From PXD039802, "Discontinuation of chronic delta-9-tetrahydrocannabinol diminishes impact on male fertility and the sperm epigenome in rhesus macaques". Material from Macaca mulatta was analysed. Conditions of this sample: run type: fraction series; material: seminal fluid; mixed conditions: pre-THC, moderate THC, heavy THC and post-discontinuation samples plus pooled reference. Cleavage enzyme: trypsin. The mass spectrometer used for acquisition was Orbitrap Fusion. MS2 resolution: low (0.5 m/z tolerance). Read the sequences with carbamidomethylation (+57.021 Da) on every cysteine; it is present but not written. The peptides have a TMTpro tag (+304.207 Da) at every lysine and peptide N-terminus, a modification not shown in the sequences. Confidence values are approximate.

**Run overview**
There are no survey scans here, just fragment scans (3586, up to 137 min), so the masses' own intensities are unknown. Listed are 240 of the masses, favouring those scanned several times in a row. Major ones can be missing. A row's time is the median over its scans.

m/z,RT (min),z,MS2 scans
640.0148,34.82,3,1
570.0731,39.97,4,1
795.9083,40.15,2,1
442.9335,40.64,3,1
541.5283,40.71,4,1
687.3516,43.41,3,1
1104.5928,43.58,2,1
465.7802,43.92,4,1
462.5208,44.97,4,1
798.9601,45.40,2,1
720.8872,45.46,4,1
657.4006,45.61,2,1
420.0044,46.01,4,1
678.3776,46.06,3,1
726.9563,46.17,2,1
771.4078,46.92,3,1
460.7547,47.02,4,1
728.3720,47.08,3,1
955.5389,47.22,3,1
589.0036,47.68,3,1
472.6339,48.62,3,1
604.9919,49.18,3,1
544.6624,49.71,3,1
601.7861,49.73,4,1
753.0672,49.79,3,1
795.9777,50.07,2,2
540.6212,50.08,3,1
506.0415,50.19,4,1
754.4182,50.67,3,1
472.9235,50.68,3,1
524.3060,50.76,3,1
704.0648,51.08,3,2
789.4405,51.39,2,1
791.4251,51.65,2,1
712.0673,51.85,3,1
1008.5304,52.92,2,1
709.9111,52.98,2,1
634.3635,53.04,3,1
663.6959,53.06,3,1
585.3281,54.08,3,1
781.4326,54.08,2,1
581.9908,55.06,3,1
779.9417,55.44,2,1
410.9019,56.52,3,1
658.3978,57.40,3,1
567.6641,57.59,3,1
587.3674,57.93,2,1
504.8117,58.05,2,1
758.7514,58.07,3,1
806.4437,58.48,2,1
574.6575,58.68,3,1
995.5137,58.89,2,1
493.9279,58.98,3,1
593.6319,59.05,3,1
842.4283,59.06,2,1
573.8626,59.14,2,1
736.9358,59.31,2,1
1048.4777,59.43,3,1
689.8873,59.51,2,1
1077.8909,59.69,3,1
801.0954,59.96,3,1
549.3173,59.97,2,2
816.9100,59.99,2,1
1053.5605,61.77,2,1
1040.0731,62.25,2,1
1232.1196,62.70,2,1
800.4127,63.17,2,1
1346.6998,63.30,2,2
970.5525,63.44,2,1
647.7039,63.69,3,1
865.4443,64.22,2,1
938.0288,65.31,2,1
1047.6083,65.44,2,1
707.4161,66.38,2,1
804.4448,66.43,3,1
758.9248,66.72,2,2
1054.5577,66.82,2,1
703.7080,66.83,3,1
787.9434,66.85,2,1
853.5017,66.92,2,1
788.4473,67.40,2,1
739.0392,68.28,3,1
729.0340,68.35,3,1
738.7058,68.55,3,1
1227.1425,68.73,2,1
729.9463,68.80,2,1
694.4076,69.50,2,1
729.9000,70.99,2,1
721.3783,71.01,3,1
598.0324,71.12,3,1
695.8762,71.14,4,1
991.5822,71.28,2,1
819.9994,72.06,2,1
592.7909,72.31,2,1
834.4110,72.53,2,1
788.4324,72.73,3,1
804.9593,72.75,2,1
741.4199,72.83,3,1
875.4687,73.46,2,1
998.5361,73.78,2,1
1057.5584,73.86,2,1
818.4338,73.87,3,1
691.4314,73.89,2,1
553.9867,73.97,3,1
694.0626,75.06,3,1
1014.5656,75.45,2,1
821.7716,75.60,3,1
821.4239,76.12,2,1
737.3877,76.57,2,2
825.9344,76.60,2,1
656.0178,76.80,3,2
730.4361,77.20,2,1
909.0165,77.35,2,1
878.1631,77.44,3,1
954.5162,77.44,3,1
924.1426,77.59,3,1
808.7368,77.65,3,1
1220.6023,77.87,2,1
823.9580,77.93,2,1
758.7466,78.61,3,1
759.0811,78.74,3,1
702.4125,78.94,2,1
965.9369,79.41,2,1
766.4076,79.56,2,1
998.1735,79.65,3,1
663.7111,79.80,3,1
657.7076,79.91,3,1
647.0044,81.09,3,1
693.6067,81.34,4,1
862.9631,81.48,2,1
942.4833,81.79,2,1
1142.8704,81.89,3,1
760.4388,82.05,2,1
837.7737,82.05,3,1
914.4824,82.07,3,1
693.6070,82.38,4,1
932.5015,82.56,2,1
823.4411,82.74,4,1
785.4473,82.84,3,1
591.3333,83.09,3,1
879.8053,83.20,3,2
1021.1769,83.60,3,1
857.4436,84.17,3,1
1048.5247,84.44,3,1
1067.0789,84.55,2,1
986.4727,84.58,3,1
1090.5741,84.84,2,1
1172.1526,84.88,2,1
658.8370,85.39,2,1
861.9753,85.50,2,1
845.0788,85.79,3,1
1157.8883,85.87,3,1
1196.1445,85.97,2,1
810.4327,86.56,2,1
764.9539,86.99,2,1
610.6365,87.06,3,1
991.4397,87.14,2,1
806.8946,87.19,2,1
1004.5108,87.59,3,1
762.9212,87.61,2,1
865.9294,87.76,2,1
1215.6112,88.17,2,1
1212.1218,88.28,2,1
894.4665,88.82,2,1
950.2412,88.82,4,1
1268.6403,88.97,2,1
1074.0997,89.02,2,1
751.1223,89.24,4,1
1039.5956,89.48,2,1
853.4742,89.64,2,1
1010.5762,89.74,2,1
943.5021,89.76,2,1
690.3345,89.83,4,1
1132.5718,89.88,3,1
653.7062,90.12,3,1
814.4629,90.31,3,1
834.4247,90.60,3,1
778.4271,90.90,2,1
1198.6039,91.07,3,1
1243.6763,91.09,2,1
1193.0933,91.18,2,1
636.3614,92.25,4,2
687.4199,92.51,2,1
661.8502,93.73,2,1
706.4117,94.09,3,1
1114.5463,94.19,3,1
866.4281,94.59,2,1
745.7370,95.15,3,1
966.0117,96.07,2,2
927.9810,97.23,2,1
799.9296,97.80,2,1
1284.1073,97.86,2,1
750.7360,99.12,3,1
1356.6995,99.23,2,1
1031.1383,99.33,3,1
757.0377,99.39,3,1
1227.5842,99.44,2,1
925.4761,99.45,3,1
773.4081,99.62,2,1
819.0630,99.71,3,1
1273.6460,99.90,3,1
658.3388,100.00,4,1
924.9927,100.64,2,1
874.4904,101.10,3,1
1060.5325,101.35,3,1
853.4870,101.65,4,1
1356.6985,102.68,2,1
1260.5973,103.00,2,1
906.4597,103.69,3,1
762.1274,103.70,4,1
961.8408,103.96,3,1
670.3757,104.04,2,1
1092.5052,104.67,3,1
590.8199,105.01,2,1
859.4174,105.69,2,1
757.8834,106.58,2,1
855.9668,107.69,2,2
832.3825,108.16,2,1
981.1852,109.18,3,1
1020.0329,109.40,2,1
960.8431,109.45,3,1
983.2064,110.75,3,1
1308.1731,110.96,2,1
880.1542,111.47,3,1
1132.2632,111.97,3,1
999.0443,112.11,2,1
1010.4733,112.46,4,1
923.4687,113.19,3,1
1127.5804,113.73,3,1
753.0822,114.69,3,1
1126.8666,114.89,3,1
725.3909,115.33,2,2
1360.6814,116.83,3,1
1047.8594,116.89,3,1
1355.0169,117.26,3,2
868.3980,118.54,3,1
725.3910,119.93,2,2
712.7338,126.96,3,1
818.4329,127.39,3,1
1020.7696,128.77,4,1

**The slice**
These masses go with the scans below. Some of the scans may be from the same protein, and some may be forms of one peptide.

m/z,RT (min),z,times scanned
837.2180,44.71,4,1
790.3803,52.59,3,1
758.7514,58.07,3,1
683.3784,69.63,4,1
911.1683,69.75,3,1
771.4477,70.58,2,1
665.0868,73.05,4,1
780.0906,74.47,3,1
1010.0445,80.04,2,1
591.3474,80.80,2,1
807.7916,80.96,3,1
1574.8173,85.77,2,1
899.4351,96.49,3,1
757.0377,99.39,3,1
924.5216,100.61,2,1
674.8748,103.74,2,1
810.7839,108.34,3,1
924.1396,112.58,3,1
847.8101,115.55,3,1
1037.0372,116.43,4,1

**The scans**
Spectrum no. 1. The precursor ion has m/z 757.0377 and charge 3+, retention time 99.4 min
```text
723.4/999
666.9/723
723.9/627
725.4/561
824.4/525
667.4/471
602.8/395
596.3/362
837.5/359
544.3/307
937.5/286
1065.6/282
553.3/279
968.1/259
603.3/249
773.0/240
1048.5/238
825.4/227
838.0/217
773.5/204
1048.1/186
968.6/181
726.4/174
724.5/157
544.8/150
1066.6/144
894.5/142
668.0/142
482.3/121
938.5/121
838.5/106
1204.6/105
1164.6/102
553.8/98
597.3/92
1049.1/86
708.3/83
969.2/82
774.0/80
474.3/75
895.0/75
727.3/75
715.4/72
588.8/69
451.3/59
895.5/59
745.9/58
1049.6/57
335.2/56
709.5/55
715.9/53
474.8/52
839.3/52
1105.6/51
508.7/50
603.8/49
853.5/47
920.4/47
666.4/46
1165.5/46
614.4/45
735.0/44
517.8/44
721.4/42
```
Best hit: HQDFDSAVQLVENFCR (prob. 99%)
Fragment annotation: y2 at 335.2, b5++ at 474.3, y3 at 482.3, b6++ at 517.8, b7++ or b2-NH3 at 553.3, y4 at 596.3, y4 isotope at 597.3, b8++ at 602.8, b9++ at 666.9, y5-NH3 at 708.3, b10++ at 723.4, y5 at 725.4, y5 isotope at 726.4, b11++ at 773.0, y6 at 824.4, y6 isotope at 825.4, b12++ at 837.5, b13++ at 894.5, y7-NH3 at 920.4, y7 at 937.5, y7 isotope at 938.5, b14++ at 968.1, b15++ at 1048.1, y8 at 1065.6, y8 isotope at 1066.6, b7 at 1105.6, y9 at 1164.6, y9 isotope at 1165.5, b8 at 1204.6

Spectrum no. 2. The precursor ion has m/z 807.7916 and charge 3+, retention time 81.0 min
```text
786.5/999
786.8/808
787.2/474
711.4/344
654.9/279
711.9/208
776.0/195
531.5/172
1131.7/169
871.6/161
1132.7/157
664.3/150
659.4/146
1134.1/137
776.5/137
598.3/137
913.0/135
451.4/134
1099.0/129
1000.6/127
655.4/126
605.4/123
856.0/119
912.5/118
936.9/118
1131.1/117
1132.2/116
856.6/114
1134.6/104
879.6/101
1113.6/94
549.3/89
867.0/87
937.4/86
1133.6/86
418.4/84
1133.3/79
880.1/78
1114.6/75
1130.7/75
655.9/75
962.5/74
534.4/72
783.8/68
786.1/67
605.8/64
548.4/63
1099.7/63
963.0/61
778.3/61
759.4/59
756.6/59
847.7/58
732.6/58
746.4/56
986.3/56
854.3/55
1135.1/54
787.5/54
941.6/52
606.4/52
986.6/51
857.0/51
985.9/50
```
Best hit: EDDKLVIECIM[Oxidation]K (prob. 99%)
Fragment annotation: y1 at 451.4, b2 at 549.3, y2 at 598.3, b5++ at 605.4, b3 at 664.3, y3 at 711.4, b8++ at 776.0, b9++ at 856.0, y4 at 871.6, y9++ at 879.6, b10++ at 912.5, y10++ at 936.9, y5 at 1000.6, y6 at 1113.6, y6 isotope at 1114.6

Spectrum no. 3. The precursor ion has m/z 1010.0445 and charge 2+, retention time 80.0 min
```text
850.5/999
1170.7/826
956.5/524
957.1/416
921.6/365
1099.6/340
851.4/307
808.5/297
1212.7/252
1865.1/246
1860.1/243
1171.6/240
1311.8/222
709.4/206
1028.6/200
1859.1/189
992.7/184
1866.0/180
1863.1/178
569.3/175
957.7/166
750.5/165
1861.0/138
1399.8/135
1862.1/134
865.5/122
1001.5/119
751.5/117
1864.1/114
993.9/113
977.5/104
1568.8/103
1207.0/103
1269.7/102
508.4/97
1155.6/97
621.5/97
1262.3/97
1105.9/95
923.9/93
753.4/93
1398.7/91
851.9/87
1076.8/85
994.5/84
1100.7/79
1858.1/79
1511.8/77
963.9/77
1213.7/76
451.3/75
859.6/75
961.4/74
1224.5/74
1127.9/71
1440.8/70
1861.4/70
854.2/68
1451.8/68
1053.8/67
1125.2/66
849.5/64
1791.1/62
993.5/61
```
Best hit: LEN[Deamidated]CNYAVELGK (prob. 55%) or LENCN[Deamidated]YAVELGK (prob. 35%)
Localization is not certain.
Fragment annotation, assuming the first: y1 at 451.3, y2 at 508.4, y3 at 621.5, y4 at 750.5, y5 at 849.5, b6 at 1099.6, b6 isotope at 1100.7, b7 at 1170.7, b7 isotope at 1171.6, b8 at 1269.7, b9 at 1398.7, b10 at 1511.8, b11 at 1568.8

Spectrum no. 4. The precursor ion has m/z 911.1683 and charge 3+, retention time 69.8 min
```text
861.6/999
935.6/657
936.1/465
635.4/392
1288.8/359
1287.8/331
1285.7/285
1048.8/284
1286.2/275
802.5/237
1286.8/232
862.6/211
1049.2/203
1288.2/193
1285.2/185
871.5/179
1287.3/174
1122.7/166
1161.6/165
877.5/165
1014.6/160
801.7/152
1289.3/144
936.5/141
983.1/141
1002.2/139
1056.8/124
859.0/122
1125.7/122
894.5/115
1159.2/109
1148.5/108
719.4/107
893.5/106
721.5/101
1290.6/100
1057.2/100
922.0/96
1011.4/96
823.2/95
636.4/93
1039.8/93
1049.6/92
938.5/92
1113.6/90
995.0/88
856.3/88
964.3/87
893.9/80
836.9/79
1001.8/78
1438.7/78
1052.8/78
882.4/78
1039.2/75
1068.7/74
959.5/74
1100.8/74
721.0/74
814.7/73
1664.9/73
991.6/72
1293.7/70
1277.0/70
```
Best hit: EAGSVEHFEFKPEPSK as its M+1 isotope (prob. 99%)
Fragment annotation: y3 at 635.4, y3 isotope at 636.4, b10++ at 719.4, y7++ at 721.0, y9++ at 859.0, y5 at 861.6, y5 isotope at 862.6, b6 at 877.5, b11++ at 935.6, y11-H2O++ at 983.1, b7 at 1014.6, b13-H2O++ at 1039.8, b13++ at 1048.8, y14++ at 1113.6, b8 at 1161.6, b9 at 1290.6, y6 at 1293.7

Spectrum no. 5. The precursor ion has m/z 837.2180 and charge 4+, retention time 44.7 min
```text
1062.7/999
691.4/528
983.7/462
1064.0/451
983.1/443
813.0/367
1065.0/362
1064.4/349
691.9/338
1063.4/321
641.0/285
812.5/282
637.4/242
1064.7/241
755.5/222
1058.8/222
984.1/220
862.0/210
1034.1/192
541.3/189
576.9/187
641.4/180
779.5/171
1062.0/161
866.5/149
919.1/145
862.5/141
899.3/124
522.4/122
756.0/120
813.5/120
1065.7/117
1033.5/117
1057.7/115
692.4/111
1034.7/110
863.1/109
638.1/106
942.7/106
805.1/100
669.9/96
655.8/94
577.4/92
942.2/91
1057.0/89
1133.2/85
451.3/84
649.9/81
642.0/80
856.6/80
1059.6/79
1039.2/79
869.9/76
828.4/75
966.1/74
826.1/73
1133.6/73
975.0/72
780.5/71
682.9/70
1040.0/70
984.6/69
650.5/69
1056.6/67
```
Best hit: KSGAEAQTPEDNPNKSGAEAK (prob. 99%)
Fragment annotation: y1 at 451.3, y2 at 522.4, b5++ at 541.3, b6++ at 576.9, b8++ at 691.4, y5 at 779.5, y5 isotope at 780.5, y10++ at 812.5, b16+++ at 856.6, b11++ at 862.0, y6 at 866.5, b12++ at 919.1, b20+++ at 966.1, y13++ at 983.1, y14++ at 1033.5, b5-NH3 at 1064.7, y16++ at 1133.2

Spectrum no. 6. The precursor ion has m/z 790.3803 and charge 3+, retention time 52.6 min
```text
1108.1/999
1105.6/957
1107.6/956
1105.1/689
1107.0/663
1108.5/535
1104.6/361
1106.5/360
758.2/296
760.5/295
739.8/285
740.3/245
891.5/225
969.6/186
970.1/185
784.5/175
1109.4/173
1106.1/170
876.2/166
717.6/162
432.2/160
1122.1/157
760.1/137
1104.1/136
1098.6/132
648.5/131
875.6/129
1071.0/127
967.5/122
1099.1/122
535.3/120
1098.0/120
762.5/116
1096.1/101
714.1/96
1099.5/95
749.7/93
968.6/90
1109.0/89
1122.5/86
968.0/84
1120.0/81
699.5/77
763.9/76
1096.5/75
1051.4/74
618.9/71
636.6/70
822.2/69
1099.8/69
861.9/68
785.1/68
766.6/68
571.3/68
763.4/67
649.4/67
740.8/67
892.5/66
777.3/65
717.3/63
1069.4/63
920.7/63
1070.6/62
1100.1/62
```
Best hit: MVLNECQGGSCIQRPCR (prob. 90%)
Fragment annotation: y3 at 432.2, b2 at 535.3, y4-NH3 at 571.3, b8++ at 618.9, b3 at 648.5, b3 isotope at 649.4, y12++ at 739.8, b4 at 762.5, b4 isotope at 763.4, prec-H2O+++ at 784.5, b5 or b13++ at 891.5, y16++ at 967.5, b14++ at 969.6, b6 at 1051.4, b16++ at 1098.0

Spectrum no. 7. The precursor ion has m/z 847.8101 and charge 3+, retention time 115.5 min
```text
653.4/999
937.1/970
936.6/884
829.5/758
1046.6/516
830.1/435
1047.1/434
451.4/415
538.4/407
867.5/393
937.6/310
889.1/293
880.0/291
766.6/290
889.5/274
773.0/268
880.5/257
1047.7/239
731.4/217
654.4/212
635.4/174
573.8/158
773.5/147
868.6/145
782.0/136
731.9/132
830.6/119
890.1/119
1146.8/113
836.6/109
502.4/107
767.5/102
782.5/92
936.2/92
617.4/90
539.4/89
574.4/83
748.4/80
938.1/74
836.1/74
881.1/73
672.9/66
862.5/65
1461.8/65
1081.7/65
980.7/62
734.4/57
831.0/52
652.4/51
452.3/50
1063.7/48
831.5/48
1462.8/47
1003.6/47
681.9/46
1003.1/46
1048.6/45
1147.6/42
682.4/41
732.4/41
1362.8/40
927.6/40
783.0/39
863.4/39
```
Best hit: LAQYSGRTTLTSREVQTAVR (prob. 15%) or ISSRSGNISQQAVQ[Deamidated]LESK (prob. 10%) or ISSRSGNISQQAVQLESK as its M+1 isotope (prob. 5%)
Fragment annotation, assuming the first: y10++ at 573.8, y5 at 574.4, b3 at 617.4, y13++ at 731.4, b5 at 867.5, b5 isotope at 868.6, b7-NH3 at 1063.7, y10 at 1146.8, y10 isotope at 1147.6, y13 at 1461.8, y13 isotope at 1462.8

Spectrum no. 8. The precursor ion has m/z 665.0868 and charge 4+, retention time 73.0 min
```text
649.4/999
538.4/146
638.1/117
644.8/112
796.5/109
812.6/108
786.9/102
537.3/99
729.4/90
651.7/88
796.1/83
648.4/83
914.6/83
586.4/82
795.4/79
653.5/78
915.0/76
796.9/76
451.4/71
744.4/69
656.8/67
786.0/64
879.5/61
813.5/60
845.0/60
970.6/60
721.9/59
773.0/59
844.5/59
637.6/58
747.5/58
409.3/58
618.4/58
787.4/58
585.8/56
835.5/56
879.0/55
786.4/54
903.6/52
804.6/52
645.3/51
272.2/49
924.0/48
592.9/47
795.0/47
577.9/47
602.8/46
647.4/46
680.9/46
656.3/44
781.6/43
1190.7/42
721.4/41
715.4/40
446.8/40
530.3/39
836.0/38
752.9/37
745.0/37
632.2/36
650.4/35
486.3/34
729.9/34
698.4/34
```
Best hit: AIEEGVNHM[Oxidation]WTVSAFQQHPR (prob. 99%)
Fragment annotation: y2 at 272.2, y3 at 409.3, y4 at 537.3, b3 at 618.4, y16+++ at 638.1, y5-NH3 at 648.4, b9++ at 651.7, b4-H2O at 729.4, b4 at 747.5, b11++ at 795.0, b18+++ at 796.5, b5 at 804.6, y6 or y13-NH3++ at 812.6, b12++ at 844.5, b6 at 903.6, b14-H2O++ at 914.6, y8 at 970.6

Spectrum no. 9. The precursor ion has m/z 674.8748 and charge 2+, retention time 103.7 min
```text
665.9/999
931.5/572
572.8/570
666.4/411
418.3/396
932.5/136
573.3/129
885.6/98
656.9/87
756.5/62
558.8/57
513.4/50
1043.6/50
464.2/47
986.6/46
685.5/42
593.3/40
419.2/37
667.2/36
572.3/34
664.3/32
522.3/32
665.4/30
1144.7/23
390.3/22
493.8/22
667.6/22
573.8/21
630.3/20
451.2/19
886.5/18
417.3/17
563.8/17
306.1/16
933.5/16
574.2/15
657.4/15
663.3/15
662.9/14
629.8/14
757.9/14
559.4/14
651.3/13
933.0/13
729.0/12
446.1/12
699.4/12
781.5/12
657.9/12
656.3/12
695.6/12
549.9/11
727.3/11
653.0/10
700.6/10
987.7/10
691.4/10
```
Best hit: IPGIAETGTW (prob. 99%)
Fragment annotation: a1 at 390.3, b1 at 418.3, b1 isotope at 419.2, y4 at 464.2, b3 at 572.3, y5 at 593.3, y6 at 664.3, prec-H2O++ at 665.9, b4 at 685.5, b5 at 756.5, b6 at 885.6, b6 isotope at 886.5, y9 at 931.5, y9 isotope at 932.5, b7 at 986.6, b7 isotope at 987.7, b8 at 1043.6, b9 at 1144.7

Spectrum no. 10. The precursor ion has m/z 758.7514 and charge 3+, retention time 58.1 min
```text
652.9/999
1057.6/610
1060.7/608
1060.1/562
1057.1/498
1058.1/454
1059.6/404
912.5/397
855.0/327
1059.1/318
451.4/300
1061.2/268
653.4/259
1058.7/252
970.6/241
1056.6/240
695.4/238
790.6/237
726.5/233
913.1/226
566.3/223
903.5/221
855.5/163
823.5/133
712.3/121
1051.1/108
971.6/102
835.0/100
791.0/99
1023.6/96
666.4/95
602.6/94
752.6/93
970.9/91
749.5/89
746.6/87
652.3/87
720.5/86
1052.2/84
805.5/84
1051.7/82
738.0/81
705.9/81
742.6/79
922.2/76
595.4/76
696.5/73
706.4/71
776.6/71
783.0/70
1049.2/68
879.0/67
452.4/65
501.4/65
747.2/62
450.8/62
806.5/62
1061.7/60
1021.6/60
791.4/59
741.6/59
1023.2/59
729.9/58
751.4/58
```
Best hit: KYTTSDFQEDK (prob. 99%)
Fragment annotation: y1 at 451.4, y1 isotope at 452.4, b3++ at 501.4, y2 at 566.3, b5++ at 595.4, b6++ at 652.9, y3 at 695.4, y3 isotope at 696.5, b7++ at 726.5, b8++ at 790.6, y4-H2O at 805.5, y4 at 823.5, b9++ at 855.0, b10-H2O++ at 903.5, b10++ at 912.5, y5 at 970.6

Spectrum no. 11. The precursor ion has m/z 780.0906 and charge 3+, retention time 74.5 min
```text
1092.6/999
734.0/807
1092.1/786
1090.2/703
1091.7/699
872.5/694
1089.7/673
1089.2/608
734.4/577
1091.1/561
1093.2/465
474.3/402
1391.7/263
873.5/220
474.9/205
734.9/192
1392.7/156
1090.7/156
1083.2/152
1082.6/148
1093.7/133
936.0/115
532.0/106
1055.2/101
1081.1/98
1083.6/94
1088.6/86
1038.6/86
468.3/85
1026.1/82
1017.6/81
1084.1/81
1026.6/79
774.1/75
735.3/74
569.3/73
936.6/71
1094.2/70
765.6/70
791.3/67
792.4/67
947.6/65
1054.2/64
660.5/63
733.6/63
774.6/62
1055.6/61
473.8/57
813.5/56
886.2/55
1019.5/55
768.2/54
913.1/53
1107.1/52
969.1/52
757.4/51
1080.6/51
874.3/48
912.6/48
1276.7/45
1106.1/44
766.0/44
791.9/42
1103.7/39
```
Best hit: YTTSDFQEDKLNIR (prob. 99%)
Fragment annotation: b1 at 468.3, y5++ at 474.3, y6++ at 532.0, b2 at 569.3, y8++ at 660.5, y9++ at 734.0, b4 at 757.4, y10++ at 791.3, b5 at 872.5, b5 isotope at 873.5, b10++ at 912.6, y13++ at 936.0, y5 at 947.6, b11++ at 969.1, b6 at 1019.5, b12++ at 1026.1, b13++ at 1082.6, b8 at 1276.7, b9 at 1391.7, b9 isotope at 1392.7

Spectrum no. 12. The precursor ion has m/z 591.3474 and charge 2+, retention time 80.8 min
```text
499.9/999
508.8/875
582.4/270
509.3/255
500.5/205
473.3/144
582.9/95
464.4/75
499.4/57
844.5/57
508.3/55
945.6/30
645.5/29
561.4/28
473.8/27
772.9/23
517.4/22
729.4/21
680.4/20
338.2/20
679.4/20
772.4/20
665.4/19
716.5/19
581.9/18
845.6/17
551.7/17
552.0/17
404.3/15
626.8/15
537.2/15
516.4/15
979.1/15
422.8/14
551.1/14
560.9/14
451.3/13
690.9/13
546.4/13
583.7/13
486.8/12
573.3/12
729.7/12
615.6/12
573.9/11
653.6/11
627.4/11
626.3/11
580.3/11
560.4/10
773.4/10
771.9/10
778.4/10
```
Best hit: VIQAQTAF (prob. 90%)
Fragment annotation: b2-H2O at 499.4, b2-NH3 at 500.5, b2 at 517.4, prec-H2O++ at 582.4, b3 at 645.5, b5 at 844.5, b5 isotope at 845.6, b6 at 945.6

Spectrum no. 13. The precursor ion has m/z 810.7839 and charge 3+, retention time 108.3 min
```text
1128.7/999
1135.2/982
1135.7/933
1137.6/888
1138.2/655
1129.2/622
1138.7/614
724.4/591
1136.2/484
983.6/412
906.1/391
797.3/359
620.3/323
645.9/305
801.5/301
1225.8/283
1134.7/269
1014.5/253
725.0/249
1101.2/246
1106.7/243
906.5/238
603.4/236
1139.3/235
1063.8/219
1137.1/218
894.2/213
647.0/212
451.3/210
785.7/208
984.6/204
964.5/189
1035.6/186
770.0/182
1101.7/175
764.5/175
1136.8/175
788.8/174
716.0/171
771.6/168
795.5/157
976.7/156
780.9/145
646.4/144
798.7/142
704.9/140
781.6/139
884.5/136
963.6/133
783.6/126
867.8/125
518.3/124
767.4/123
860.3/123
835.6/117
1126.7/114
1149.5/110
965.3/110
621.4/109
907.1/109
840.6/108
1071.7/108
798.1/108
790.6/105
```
Best hit: SLDFTDLEVAAEKIDR (prob. 99%)
Fragment annotation: b3 at 620.3, b3 isotope at 621.4, y10++ at 724.4, b4 at 767.4, b12++ at 798.7, y4 at 835.6, y13++ at 906.1, y14++ at 963.6, y5 at 964.5, b6 at 983.6, b6 isotope at 984.6, y6 at 1035.6, y7 at 1106.7, b15++ at 1128.7, b8 at 1225.8

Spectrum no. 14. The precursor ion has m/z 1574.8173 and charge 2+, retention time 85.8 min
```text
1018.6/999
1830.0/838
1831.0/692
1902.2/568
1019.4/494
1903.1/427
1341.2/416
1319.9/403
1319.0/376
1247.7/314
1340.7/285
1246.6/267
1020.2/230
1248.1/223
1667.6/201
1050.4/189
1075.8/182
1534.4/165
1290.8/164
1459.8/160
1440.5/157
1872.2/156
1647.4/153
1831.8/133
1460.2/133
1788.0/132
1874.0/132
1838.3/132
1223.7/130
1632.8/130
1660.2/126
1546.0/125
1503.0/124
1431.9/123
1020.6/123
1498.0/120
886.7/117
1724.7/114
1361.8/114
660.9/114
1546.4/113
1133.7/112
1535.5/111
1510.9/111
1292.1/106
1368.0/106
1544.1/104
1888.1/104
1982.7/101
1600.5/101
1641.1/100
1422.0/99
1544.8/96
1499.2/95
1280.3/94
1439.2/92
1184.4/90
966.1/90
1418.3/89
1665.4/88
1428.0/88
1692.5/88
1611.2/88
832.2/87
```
Best hit: YPALHKPENQ[Deamidated]DIDWGALEGETR (prob. 35%) or YPALHKPEN[Deamidated]QDIDWGALEGETR (prob. 25%) or YPALHKPENQDIDWGALEGETR as its M+1 isotope (prob. 25%)
Fragment annotation, assuming the first: y8 at 832.2, b5 at 886.7, y9 at 1018.6, y9 isotope at 1019.4, y10 at 1133.7, y11 at 1246.6, a6 at 1290.8, b6 at 1319.0, y21++ at 1341.2, y12 at 1361.8, b8 at 1544.8, b9-H2O at 1641.1, b10 at 1788.0

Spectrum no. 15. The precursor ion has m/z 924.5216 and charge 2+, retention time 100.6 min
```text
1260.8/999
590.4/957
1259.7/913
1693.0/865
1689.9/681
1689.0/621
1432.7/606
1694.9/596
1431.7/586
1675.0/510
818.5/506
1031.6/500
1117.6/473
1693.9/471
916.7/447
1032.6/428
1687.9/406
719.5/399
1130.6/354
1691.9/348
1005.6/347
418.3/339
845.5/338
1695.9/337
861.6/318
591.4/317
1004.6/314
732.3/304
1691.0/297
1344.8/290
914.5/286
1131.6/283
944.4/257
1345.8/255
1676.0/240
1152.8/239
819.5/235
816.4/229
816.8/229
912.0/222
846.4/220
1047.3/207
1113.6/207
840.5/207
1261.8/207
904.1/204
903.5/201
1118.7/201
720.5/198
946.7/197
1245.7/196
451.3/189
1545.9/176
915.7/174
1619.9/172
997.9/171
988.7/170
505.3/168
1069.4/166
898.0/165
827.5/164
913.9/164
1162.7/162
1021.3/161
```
Best hit: no peptide assigned

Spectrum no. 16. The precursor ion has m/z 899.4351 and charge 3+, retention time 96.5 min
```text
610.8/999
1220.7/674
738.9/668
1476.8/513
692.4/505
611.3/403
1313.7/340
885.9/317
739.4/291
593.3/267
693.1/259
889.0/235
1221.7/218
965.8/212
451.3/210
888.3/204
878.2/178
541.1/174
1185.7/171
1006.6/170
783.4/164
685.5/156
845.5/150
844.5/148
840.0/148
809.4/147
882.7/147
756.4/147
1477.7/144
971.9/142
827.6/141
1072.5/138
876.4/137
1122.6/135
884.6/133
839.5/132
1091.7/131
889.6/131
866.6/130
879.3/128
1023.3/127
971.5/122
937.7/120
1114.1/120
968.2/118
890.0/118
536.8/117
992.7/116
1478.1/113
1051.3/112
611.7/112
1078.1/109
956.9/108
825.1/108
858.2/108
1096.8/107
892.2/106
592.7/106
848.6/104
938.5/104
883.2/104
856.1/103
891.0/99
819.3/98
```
Best hit: ICDTDYIQYPNYCSFK as its M+1 isotope (prob. 90%)
Fragment annotation: y1 at 451.3, y7++ at 610.8, y3 at 685.5, b9++ at 738.9, b11++ at 844.5, y4 at 845.5, b6 at 1072.5, b15-H2O++ at 1114.1, y6 at 1122.6, b7 at 1185.7, b8 at 1313.7, b9 at 1476.8, b9 isotope at 1477.7

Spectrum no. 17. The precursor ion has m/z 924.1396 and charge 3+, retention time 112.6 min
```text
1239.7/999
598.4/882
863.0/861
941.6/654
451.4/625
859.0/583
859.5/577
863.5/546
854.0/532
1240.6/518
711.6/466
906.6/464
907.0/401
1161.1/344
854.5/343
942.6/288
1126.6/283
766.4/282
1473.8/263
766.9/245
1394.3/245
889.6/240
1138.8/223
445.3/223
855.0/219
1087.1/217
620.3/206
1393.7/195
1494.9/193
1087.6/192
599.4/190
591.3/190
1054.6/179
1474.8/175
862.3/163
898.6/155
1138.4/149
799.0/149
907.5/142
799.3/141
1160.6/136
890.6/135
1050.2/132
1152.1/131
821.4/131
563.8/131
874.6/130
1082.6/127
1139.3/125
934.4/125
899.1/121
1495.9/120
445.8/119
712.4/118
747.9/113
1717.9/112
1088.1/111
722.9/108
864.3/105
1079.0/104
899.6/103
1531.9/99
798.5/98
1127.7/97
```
Best hit: VDTDGNGYISFNELN[Deamidated]DLFK (prob. 95%)
Fragment annotation: y1 at 451.4, y2 at 598.4, y2 isotope at 599.4, b3 or b9++ at 620.3, y3 at 711.6, y3 isotope at 712.4, y9++ at 722.9, y10++ at 766.4, b13++ at 859.0, b6 or b14-H2O++ at 906.6, y5 at 941.6, y5 isotope at 942.6, y6 at 1054.6, b17++ at 1087.1, b8 or y17++ at 1126.6, b18++ at 1160.6, b9 at 1239.7, b9 isotope at 1240.6, b11 at 1473.8, b11 isotope at 1474.8, y10 at 1531.9

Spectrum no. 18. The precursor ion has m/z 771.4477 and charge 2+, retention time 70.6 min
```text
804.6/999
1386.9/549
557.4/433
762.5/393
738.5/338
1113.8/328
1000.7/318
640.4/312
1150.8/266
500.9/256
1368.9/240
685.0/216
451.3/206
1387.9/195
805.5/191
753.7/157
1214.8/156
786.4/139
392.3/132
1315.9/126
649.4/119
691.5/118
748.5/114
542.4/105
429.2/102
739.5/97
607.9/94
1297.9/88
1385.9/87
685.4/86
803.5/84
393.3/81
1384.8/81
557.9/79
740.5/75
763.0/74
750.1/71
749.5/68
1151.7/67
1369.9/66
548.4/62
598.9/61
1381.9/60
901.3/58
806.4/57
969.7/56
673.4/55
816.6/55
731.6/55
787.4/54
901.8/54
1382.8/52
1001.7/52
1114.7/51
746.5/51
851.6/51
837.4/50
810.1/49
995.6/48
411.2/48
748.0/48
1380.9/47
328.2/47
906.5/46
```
Best hit: SPTTLPVITTAH (prob. 99%)
Fragment annotation: y3 at 328.2, b1 at 392.3, y4-H2O at 411.2, y4 at 429.2, y5 at 542.4, b4-H2O at 673.4, b4 at 691.5, y7 at 738.5, y7 isotope at 739.5, prec-H2O++ at 762.5, b5-H2O at 786.4, b5-H2O isotope at 787.4, b5 at 804.6, b5 isotope at 805.5, y8 at 851.6, b7 at 1000.7, b7 isotope at 1001.7, b8 at 1113.8, b8 isotope at 1114.7, y11 at 1150.8, y11 isotope at 1151.7, b9 at 1214.8, b10-H2O at 1297.9, b10 at 1315.9, b11-H2O at 1368.9, b11 at 1386.9, b11 isotope at 1387.9

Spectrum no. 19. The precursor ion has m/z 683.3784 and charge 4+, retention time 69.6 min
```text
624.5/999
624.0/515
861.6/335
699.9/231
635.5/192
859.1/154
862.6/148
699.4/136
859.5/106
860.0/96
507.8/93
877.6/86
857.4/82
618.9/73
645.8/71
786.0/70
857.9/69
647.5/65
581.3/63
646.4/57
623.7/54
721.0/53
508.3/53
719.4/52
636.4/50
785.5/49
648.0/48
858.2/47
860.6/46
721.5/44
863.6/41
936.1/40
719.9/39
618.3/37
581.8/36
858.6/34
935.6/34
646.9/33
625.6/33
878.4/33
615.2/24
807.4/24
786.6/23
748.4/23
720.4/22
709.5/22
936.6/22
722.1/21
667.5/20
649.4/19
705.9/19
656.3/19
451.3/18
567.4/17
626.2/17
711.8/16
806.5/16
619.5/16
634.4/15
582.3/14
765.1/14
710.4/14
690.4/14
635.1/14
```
Best hit: EAGSVEHFEFKPEPSK (prob. 99%)
Fragment annotation: b7++ at 507.8, b11+++ at 624.5, y3 at 635.5, y3 isotope at 636.4, b5 at 748.4, y9++ at 859.1, y5 at 861.6, y5 isotope at 862.6, b6 at 877.6, b6 isotope at 878.4

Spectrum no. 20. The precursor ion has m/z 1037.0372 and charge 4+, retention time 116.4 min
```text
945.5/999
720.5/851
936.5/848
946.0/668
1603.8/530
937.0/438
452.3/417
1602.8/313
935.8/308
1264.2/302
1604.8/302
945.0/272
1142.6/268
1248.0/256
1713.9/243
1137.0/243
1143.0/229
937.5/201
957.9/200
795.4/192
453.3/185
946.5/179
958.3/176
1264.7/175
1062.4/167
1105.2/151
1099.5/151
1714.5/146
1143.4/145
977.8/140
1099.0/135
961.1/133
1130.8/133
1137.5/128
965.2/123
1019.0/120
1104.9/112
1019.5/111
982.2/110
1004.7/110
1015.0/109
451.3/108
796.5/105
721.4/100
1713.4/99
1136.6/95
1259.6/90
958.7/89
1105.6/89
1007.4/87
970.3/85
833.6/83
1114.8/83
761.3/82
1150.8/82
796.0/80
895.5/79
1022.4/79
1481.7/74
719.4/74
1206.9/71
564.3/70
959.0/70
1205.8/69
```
Best hit: ALDELMDGDIIVFQKDDPENDNSELPTAK (prob. 90%)
Fragment annotation: y1 at 451.3, y4 at 720.5, y4 isotope at 721.4, y15+++ or y11++ at 761.3, y5 at 833.6, y6-NH3 at 945.5, b16++ at 1206.9, b17++ at 1264.2, b9 at 1264.7, b25++ at 1713.4

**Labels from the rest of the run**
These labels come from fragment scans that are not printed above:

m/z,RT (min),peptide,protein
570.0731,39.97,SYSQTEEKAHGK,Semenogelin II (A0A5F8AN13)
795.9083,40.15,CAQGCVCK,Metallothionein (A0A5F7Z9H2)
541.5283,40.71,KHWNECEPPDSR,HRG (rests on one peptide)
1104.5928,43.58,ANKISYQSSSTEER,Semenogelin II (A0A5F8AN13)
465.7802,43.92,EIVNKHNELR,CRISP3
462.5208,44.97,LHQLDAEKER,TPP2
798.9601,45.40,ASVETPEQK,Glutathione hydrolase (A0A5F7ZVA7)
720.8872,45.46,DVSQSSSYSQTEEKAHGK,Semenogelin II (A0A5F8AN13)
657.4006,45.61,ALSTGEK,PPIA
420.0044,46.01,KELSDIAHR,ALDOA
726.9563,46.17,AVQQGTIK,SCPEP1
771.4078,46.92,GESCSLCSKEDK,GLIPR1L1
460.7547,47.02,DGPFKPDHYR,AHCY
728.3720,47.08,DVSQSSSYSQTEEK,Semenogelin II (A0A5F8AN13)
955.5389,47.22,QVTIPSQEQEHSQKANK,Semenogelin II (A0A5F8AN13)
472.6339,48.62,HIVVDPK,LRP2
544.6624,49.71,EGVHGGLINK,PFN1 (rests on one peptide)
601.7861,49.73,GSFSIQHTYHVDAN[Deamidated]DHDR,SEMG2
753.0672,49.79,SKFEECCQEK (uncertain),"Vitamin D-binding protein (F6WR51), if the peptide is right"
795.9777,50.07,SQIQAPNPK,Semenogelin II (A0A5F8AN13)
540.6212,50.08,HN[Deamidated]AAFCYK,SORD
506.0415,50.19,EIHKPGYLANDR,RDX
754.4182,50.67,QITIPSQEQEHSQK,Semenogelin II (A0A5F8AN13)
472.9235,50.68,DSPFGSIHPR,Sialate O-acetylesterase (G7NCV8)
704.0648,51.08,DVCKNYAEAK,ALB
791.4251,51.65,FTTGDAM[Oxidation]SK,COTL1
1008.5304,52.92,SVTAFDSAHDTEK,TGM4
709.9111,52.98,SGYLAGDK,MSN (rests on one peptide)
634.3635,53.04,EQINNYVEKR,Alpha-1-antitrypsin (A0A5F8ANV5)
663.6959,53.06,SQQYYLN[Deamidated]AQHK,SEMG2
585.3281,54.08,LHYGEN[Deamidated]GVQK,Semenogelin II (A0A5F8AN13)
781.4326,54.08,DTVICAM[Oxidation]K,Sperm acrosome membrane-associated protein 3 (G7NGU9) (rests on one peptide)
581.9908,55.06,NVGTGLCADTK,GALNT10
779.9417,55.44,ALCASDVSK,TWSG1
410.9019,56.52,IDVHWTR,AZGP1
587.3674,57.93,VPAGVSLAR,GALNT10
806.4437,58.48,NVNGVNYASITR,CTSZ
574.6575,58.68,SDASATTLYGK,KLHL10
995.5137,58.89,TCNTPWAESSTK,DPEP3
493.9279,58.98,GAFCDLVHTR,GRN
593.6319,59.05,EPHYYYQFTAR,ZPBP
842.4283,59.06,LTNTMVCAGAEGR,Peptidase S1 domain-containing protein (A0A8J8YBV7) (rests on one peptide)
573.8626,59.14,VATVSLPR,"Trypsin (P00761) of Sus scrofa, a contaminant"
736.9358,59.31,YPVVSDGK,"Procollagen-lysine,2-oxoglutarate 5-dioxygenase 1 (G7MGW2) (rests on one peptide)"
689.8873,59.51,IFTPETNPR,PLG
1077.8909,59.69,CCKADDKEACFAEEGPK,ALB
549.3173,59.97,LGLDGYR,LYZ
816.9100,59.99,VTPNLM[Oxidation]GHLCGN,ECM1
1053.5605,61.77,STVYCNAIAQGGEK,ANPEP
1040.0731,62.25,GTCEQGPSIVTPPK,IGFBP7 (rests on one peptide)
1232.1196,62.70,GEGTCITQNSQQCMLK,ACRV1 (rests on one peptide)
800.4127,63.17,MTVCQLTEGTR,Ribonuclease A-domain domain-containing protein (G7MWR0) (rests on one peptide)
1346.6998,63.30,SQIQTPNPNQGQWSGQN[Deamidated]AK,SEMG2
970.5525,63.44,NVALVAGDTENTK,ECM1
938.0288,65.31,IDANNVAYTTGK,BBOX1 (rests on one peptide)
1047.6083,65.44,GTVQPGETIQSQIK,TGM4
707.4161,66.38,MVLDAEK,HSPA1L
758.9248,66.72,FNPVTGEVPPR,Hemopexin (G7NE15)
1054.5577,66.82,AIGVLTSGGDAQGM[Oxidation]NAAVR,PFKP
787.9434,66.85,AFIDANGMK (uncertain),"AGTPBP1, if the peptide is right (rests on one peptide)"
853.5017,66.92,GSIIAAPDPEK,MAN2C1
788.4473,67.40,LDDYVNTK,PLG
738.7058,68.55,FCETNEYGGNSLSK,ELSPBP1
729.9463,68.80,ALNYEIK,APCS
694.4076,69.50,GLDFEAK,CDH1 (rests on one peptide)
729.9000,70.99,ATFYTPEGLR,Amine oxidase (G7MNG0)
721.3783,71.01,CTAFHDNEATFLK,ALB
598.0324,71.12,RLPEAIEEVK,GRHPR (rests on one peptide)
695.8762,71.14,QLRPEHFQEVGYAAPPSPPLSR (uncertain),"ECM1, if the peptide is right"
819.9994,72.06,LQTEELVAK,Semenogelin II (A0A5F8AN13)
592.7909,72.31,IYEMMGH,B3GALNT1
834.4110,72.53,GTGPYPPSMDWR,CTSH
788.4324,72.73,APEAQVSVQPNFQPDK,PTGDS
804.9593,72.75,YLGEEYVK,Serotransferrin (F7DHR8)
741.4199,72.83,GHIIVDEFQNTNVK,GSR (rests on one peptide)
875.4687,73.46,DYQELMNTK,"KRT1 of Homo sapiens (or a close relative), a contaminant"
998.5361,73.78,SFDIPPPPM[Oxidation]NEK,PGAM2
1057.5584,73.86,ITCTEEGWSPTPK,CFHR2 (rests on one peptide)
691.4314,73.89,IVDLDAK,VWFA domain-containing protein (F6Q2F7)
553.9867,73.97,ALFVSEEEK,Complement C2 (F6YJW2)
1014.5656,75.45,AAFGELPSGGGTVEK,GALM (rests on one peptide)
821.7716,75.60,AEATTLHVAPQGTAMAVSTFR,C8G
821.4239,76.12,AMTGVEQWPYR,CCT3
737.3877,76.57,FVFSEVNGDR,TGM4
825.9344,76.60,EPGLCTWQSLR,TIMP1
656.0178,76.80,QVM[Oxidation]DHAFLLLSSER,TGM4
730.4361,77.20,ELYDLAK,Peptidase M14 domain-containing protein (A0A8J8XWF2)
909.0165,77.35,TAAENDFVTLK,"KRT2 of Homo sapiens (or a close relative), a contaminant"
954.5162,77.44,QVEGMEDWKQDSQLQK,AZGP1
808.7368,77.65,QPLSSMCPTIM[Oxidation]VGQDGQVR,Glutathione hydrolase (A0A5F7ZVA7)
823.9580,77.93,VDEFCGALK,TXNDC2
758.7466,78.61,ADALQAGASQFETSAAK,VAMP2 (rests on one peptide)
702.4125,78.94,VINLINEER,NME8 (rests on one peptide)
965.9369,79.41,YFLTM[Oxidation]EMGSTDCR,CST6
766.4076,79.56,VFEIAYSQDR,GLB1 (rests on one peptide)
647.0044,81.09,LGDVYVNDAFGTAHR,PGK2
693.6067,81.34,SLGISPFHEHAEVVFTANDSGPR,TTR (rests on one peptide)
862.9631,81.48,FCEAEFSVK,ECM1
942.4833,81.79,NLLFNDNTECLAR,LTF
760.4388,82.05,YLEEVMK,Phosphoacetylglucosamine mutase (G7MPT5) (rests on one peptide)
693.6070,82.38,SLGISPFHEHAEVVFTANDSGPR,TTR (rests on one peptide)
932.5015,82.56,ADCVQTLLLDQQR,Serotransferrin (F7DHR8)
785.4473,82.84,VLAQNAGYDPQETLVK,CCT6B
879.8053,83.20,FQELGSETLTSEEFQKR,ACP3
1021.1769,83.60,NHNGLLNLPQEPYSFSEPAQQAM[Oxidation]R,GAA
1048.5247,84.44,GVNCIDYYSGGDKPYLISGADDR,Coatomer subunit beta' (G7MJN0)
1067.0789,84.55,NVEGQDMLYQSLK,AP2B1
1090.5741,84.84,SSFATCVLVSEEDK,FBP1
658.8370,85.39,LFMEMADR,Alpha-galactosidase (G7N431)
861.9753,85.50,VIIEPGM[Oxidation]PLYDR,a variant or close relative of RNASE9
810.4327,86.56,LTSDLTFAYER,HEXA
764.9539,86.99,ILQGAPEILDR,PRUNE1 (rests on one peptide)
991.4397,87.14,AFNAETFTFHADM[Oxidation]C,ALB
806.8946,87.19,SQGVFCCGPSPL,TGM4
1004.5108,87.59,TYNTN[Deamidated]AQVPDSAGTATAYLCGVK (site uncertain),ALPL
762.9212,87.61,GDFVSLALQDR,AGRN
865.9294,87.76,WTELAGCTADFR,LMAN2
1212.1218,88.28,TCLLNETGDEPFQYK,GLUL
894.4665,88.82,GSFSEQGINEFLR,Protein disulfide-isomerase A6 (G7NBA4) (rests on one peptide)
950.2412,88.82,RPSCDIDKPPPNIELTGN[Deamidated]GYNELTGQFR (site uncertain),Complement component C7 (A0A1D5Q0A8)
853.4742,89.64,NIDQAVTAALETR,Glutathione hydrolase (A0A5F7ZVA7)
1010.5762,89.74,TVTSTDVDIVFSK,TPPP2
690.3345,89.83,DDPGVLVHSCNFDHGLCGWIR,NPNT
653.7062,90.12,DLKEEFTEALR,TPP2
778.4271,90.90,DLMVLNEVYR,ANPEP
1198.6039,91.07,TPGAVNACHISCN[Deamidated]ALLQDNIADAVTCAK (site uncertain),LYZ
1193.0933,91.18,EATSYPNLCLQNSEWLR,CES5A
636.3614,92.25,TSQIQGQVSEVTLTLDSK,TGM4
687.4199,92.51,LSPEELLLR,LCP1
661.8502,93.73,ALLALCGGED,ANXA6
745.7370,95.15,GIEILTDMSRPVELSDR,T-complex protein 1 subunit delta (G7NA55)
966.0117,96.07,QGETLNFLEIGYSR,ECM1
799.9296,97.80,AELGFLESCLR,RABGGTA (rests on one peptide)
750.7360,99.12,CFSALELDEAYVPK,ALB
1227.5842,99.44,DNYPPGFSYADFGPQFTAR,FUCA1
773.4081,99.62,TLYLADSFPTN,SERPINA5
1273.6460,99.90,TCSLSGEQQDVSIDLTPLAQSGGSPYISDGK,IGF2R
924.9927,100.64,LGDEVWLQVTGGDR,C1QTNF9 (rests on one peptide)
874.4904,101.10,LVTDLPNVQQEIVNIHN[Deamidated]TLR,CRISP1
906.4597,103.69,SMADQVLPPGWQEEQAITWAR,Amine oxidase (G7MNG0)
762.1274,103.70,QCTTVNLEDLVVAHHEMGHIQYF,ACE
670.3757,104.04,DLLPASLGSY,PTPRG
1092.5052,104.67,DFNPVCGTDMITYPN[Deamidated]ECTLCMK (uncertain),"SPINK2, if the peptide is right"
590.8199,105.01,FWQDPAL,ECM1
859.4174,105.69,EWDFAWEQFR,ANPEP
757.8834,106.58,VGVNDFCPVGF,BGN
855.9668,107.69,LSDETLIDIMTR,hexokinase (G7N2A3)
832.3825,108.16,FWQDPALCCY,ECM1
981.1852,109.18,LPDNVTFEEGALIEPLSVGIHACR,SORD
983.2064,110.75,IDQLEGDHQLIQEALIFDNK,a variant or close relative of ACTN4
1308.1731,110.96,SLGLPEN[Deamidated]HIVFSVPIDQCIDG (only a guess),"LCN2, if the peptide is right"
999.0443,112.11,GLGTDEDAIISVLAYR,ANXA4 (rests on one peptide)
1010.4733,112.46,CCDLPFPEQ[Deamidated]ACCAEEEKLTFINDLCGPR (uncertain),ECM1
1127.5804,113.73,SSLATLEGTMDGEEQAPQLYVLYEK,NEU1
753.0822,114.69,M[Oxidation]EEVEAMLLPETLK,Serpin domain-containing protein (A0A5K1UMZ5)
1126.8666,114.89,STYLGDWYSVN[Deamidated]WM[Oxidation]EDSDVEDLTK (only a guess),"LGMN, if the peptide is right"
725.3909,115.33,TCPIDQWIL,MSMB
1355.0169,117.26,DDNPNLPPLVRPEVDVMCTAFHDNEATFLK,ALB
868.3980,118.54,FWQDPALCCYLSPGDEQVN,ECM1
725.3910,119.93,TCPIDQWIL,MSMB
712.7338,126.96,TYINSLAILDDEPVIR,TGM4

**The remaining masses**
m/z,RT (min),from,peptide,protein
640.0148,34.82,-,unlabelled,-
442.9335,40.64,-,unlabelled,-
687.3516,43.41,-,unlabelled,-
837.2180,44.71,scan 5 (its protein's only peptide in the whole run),KSGAEAQTPEDNPNKSGAEAK,TGOLN2 (rests on one peptide)
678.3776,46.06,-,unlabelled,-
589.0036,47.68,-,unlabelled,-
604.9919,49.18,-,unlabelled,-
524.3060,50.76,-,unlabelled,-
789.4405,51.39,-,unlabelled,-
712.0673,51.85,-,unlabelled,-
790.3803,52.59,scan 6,MVLNECQGGSCIQRPCR,VWFA domain-containing protein (F6Q2F7)
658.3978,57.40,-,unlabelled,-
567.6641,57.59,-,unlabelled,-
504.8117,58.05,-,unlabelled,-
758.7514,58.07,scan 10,KYTTSDFQEDK,VWFA domain-containing protein (F6Q2F7)
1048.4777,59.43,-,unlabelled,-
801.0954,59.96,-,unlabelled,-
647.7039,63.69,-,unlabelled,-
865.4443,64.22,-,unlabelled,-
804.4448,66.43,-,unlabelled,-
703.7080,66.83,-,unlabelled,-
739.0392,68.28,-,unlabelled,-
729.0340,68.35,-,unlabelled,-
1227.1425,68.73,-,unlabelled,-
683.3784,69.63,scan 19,EAGSVEHFEFKPEPSK,VWFA domain-containing protein (F6Q2F7)
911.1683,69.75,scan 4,EAGSVEHFEFKPEPSK as its M+1 isotope,VWFA domain-containing protein (F6Q2F7)
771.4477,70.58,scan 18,SPTTLPVITTAH,VWFA domain-containing protein (F6Q2F7)
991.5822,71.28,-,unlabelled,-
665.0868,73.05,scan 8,AIEEGVNHM[Oxidation]WTVSAFQQHPR,GNPDA2
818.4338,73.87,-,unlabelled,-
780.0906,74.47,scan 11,YTTSDFQEDKLNIR,VWFA domain-containing protein (F6Q2F7)
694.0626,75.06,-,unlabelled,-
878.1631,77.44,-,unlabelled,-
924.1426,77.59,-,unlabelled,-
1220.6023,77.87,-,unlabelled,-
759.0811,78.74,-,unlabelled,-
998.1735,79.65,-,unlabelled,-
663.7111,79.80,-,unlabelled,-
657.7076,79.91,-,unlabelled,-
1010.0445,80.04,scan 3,LEN[Deamidated]CNYAVELGK (site uncertain),LCP1
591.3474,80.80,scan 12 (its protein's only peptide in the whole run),VIQAQTAF,SDCBP (rests on one peptide)
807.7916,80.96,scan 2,EDDKLVIECIM[Oxidation]K,FABP4
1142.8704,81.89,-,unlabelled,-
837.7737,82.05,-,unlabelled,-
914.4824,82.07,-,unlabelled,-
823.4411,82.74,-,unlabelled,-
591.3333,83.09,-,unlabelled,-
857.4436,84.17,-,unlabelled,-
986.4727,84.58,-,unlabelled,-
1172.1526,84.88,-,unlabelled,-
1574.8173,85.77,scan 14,YPALHKPENQ[Deamidated]DIDWGALEGETR (modification uncertain),LCP1
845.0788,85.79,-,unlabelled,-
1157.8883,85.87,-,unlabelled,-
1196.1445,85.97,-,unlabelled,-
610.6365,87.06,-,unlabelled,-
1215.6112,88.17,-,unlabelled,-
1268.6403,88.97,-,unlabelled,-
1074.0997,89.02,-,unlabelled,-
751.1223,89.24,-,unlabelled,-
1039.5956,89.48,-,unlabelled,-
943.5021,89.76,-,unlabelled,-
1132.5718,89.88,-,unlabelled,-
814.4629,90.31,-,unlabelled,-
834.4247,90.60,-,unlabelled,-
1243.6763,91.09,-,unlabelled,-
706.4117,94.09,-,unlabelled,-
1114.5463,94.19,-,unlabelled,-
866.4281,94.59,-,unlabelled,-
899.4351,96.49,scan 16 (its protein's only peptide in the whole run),ICDTDYIQYPNYCSFK as its M+1 isotope,Acrosin-binding protein (A0A8J8Y1G7) (rests on one peptide)
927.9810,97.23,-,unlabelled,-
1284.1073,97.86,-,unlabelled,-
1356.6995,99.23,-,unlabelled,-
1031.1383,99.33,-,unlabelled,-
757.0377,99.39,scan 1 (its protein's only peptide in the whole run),HQDFDSAVQLVENFCR,Prothrombin (A0A5F8AUQ8) (rests on one peptide)
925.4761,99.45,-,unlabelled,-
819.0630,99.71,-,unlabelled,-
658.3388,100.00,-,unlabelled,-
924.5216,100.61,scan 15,unlabelled,-
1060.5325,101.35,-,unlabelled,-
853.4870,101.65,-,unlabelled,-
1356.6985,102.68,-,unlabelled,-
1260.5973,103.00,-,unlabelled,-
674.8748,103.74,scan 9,IPGIAETGTW,VWFA domain-containing protein (F6Q2F7)
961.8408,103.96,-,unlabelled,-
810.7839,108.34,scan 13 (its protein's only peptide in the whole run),SLDFTDLEVAAEKIDR,AGT (rests on one peptide)
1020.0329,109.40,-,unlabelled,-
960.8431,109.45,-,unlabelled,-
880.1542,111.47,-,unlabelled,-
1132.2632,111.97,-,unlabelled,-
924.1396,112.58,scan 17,VDTDGNGYISFNELN[Deamidated]DLFK,LCP1
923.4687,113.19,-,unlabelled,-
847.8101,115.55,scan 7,LAQYSGRTTLTSREVQTAVR (only a guess),-
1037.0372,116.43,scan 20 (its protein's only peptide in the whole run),ALDELMDGDIIVFQKDDPENDNSELPTAK,USP7 (rests on one peptide)
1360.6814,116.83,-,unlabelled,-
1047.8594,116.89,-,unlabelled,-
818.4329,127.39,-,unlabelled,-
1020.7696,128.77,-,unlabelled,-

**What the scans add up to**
- Scans 3, 14 and 17: 3 peptides of Lymphocyte cytosolic protein 1 (LCP1, F7HQU5). These scans cover residues 21-39, 383-404 and 466-477 of its 636 residues.
- Scans 4, 6, 9, 10, 11, 18 and 19: 6 peptides of VWFA domain-containing protein (LOC715292, F6Q2F7). These scans cover residues 237-253, 581-595, 601-610, 634-645 and 865-880 of its 944 residues.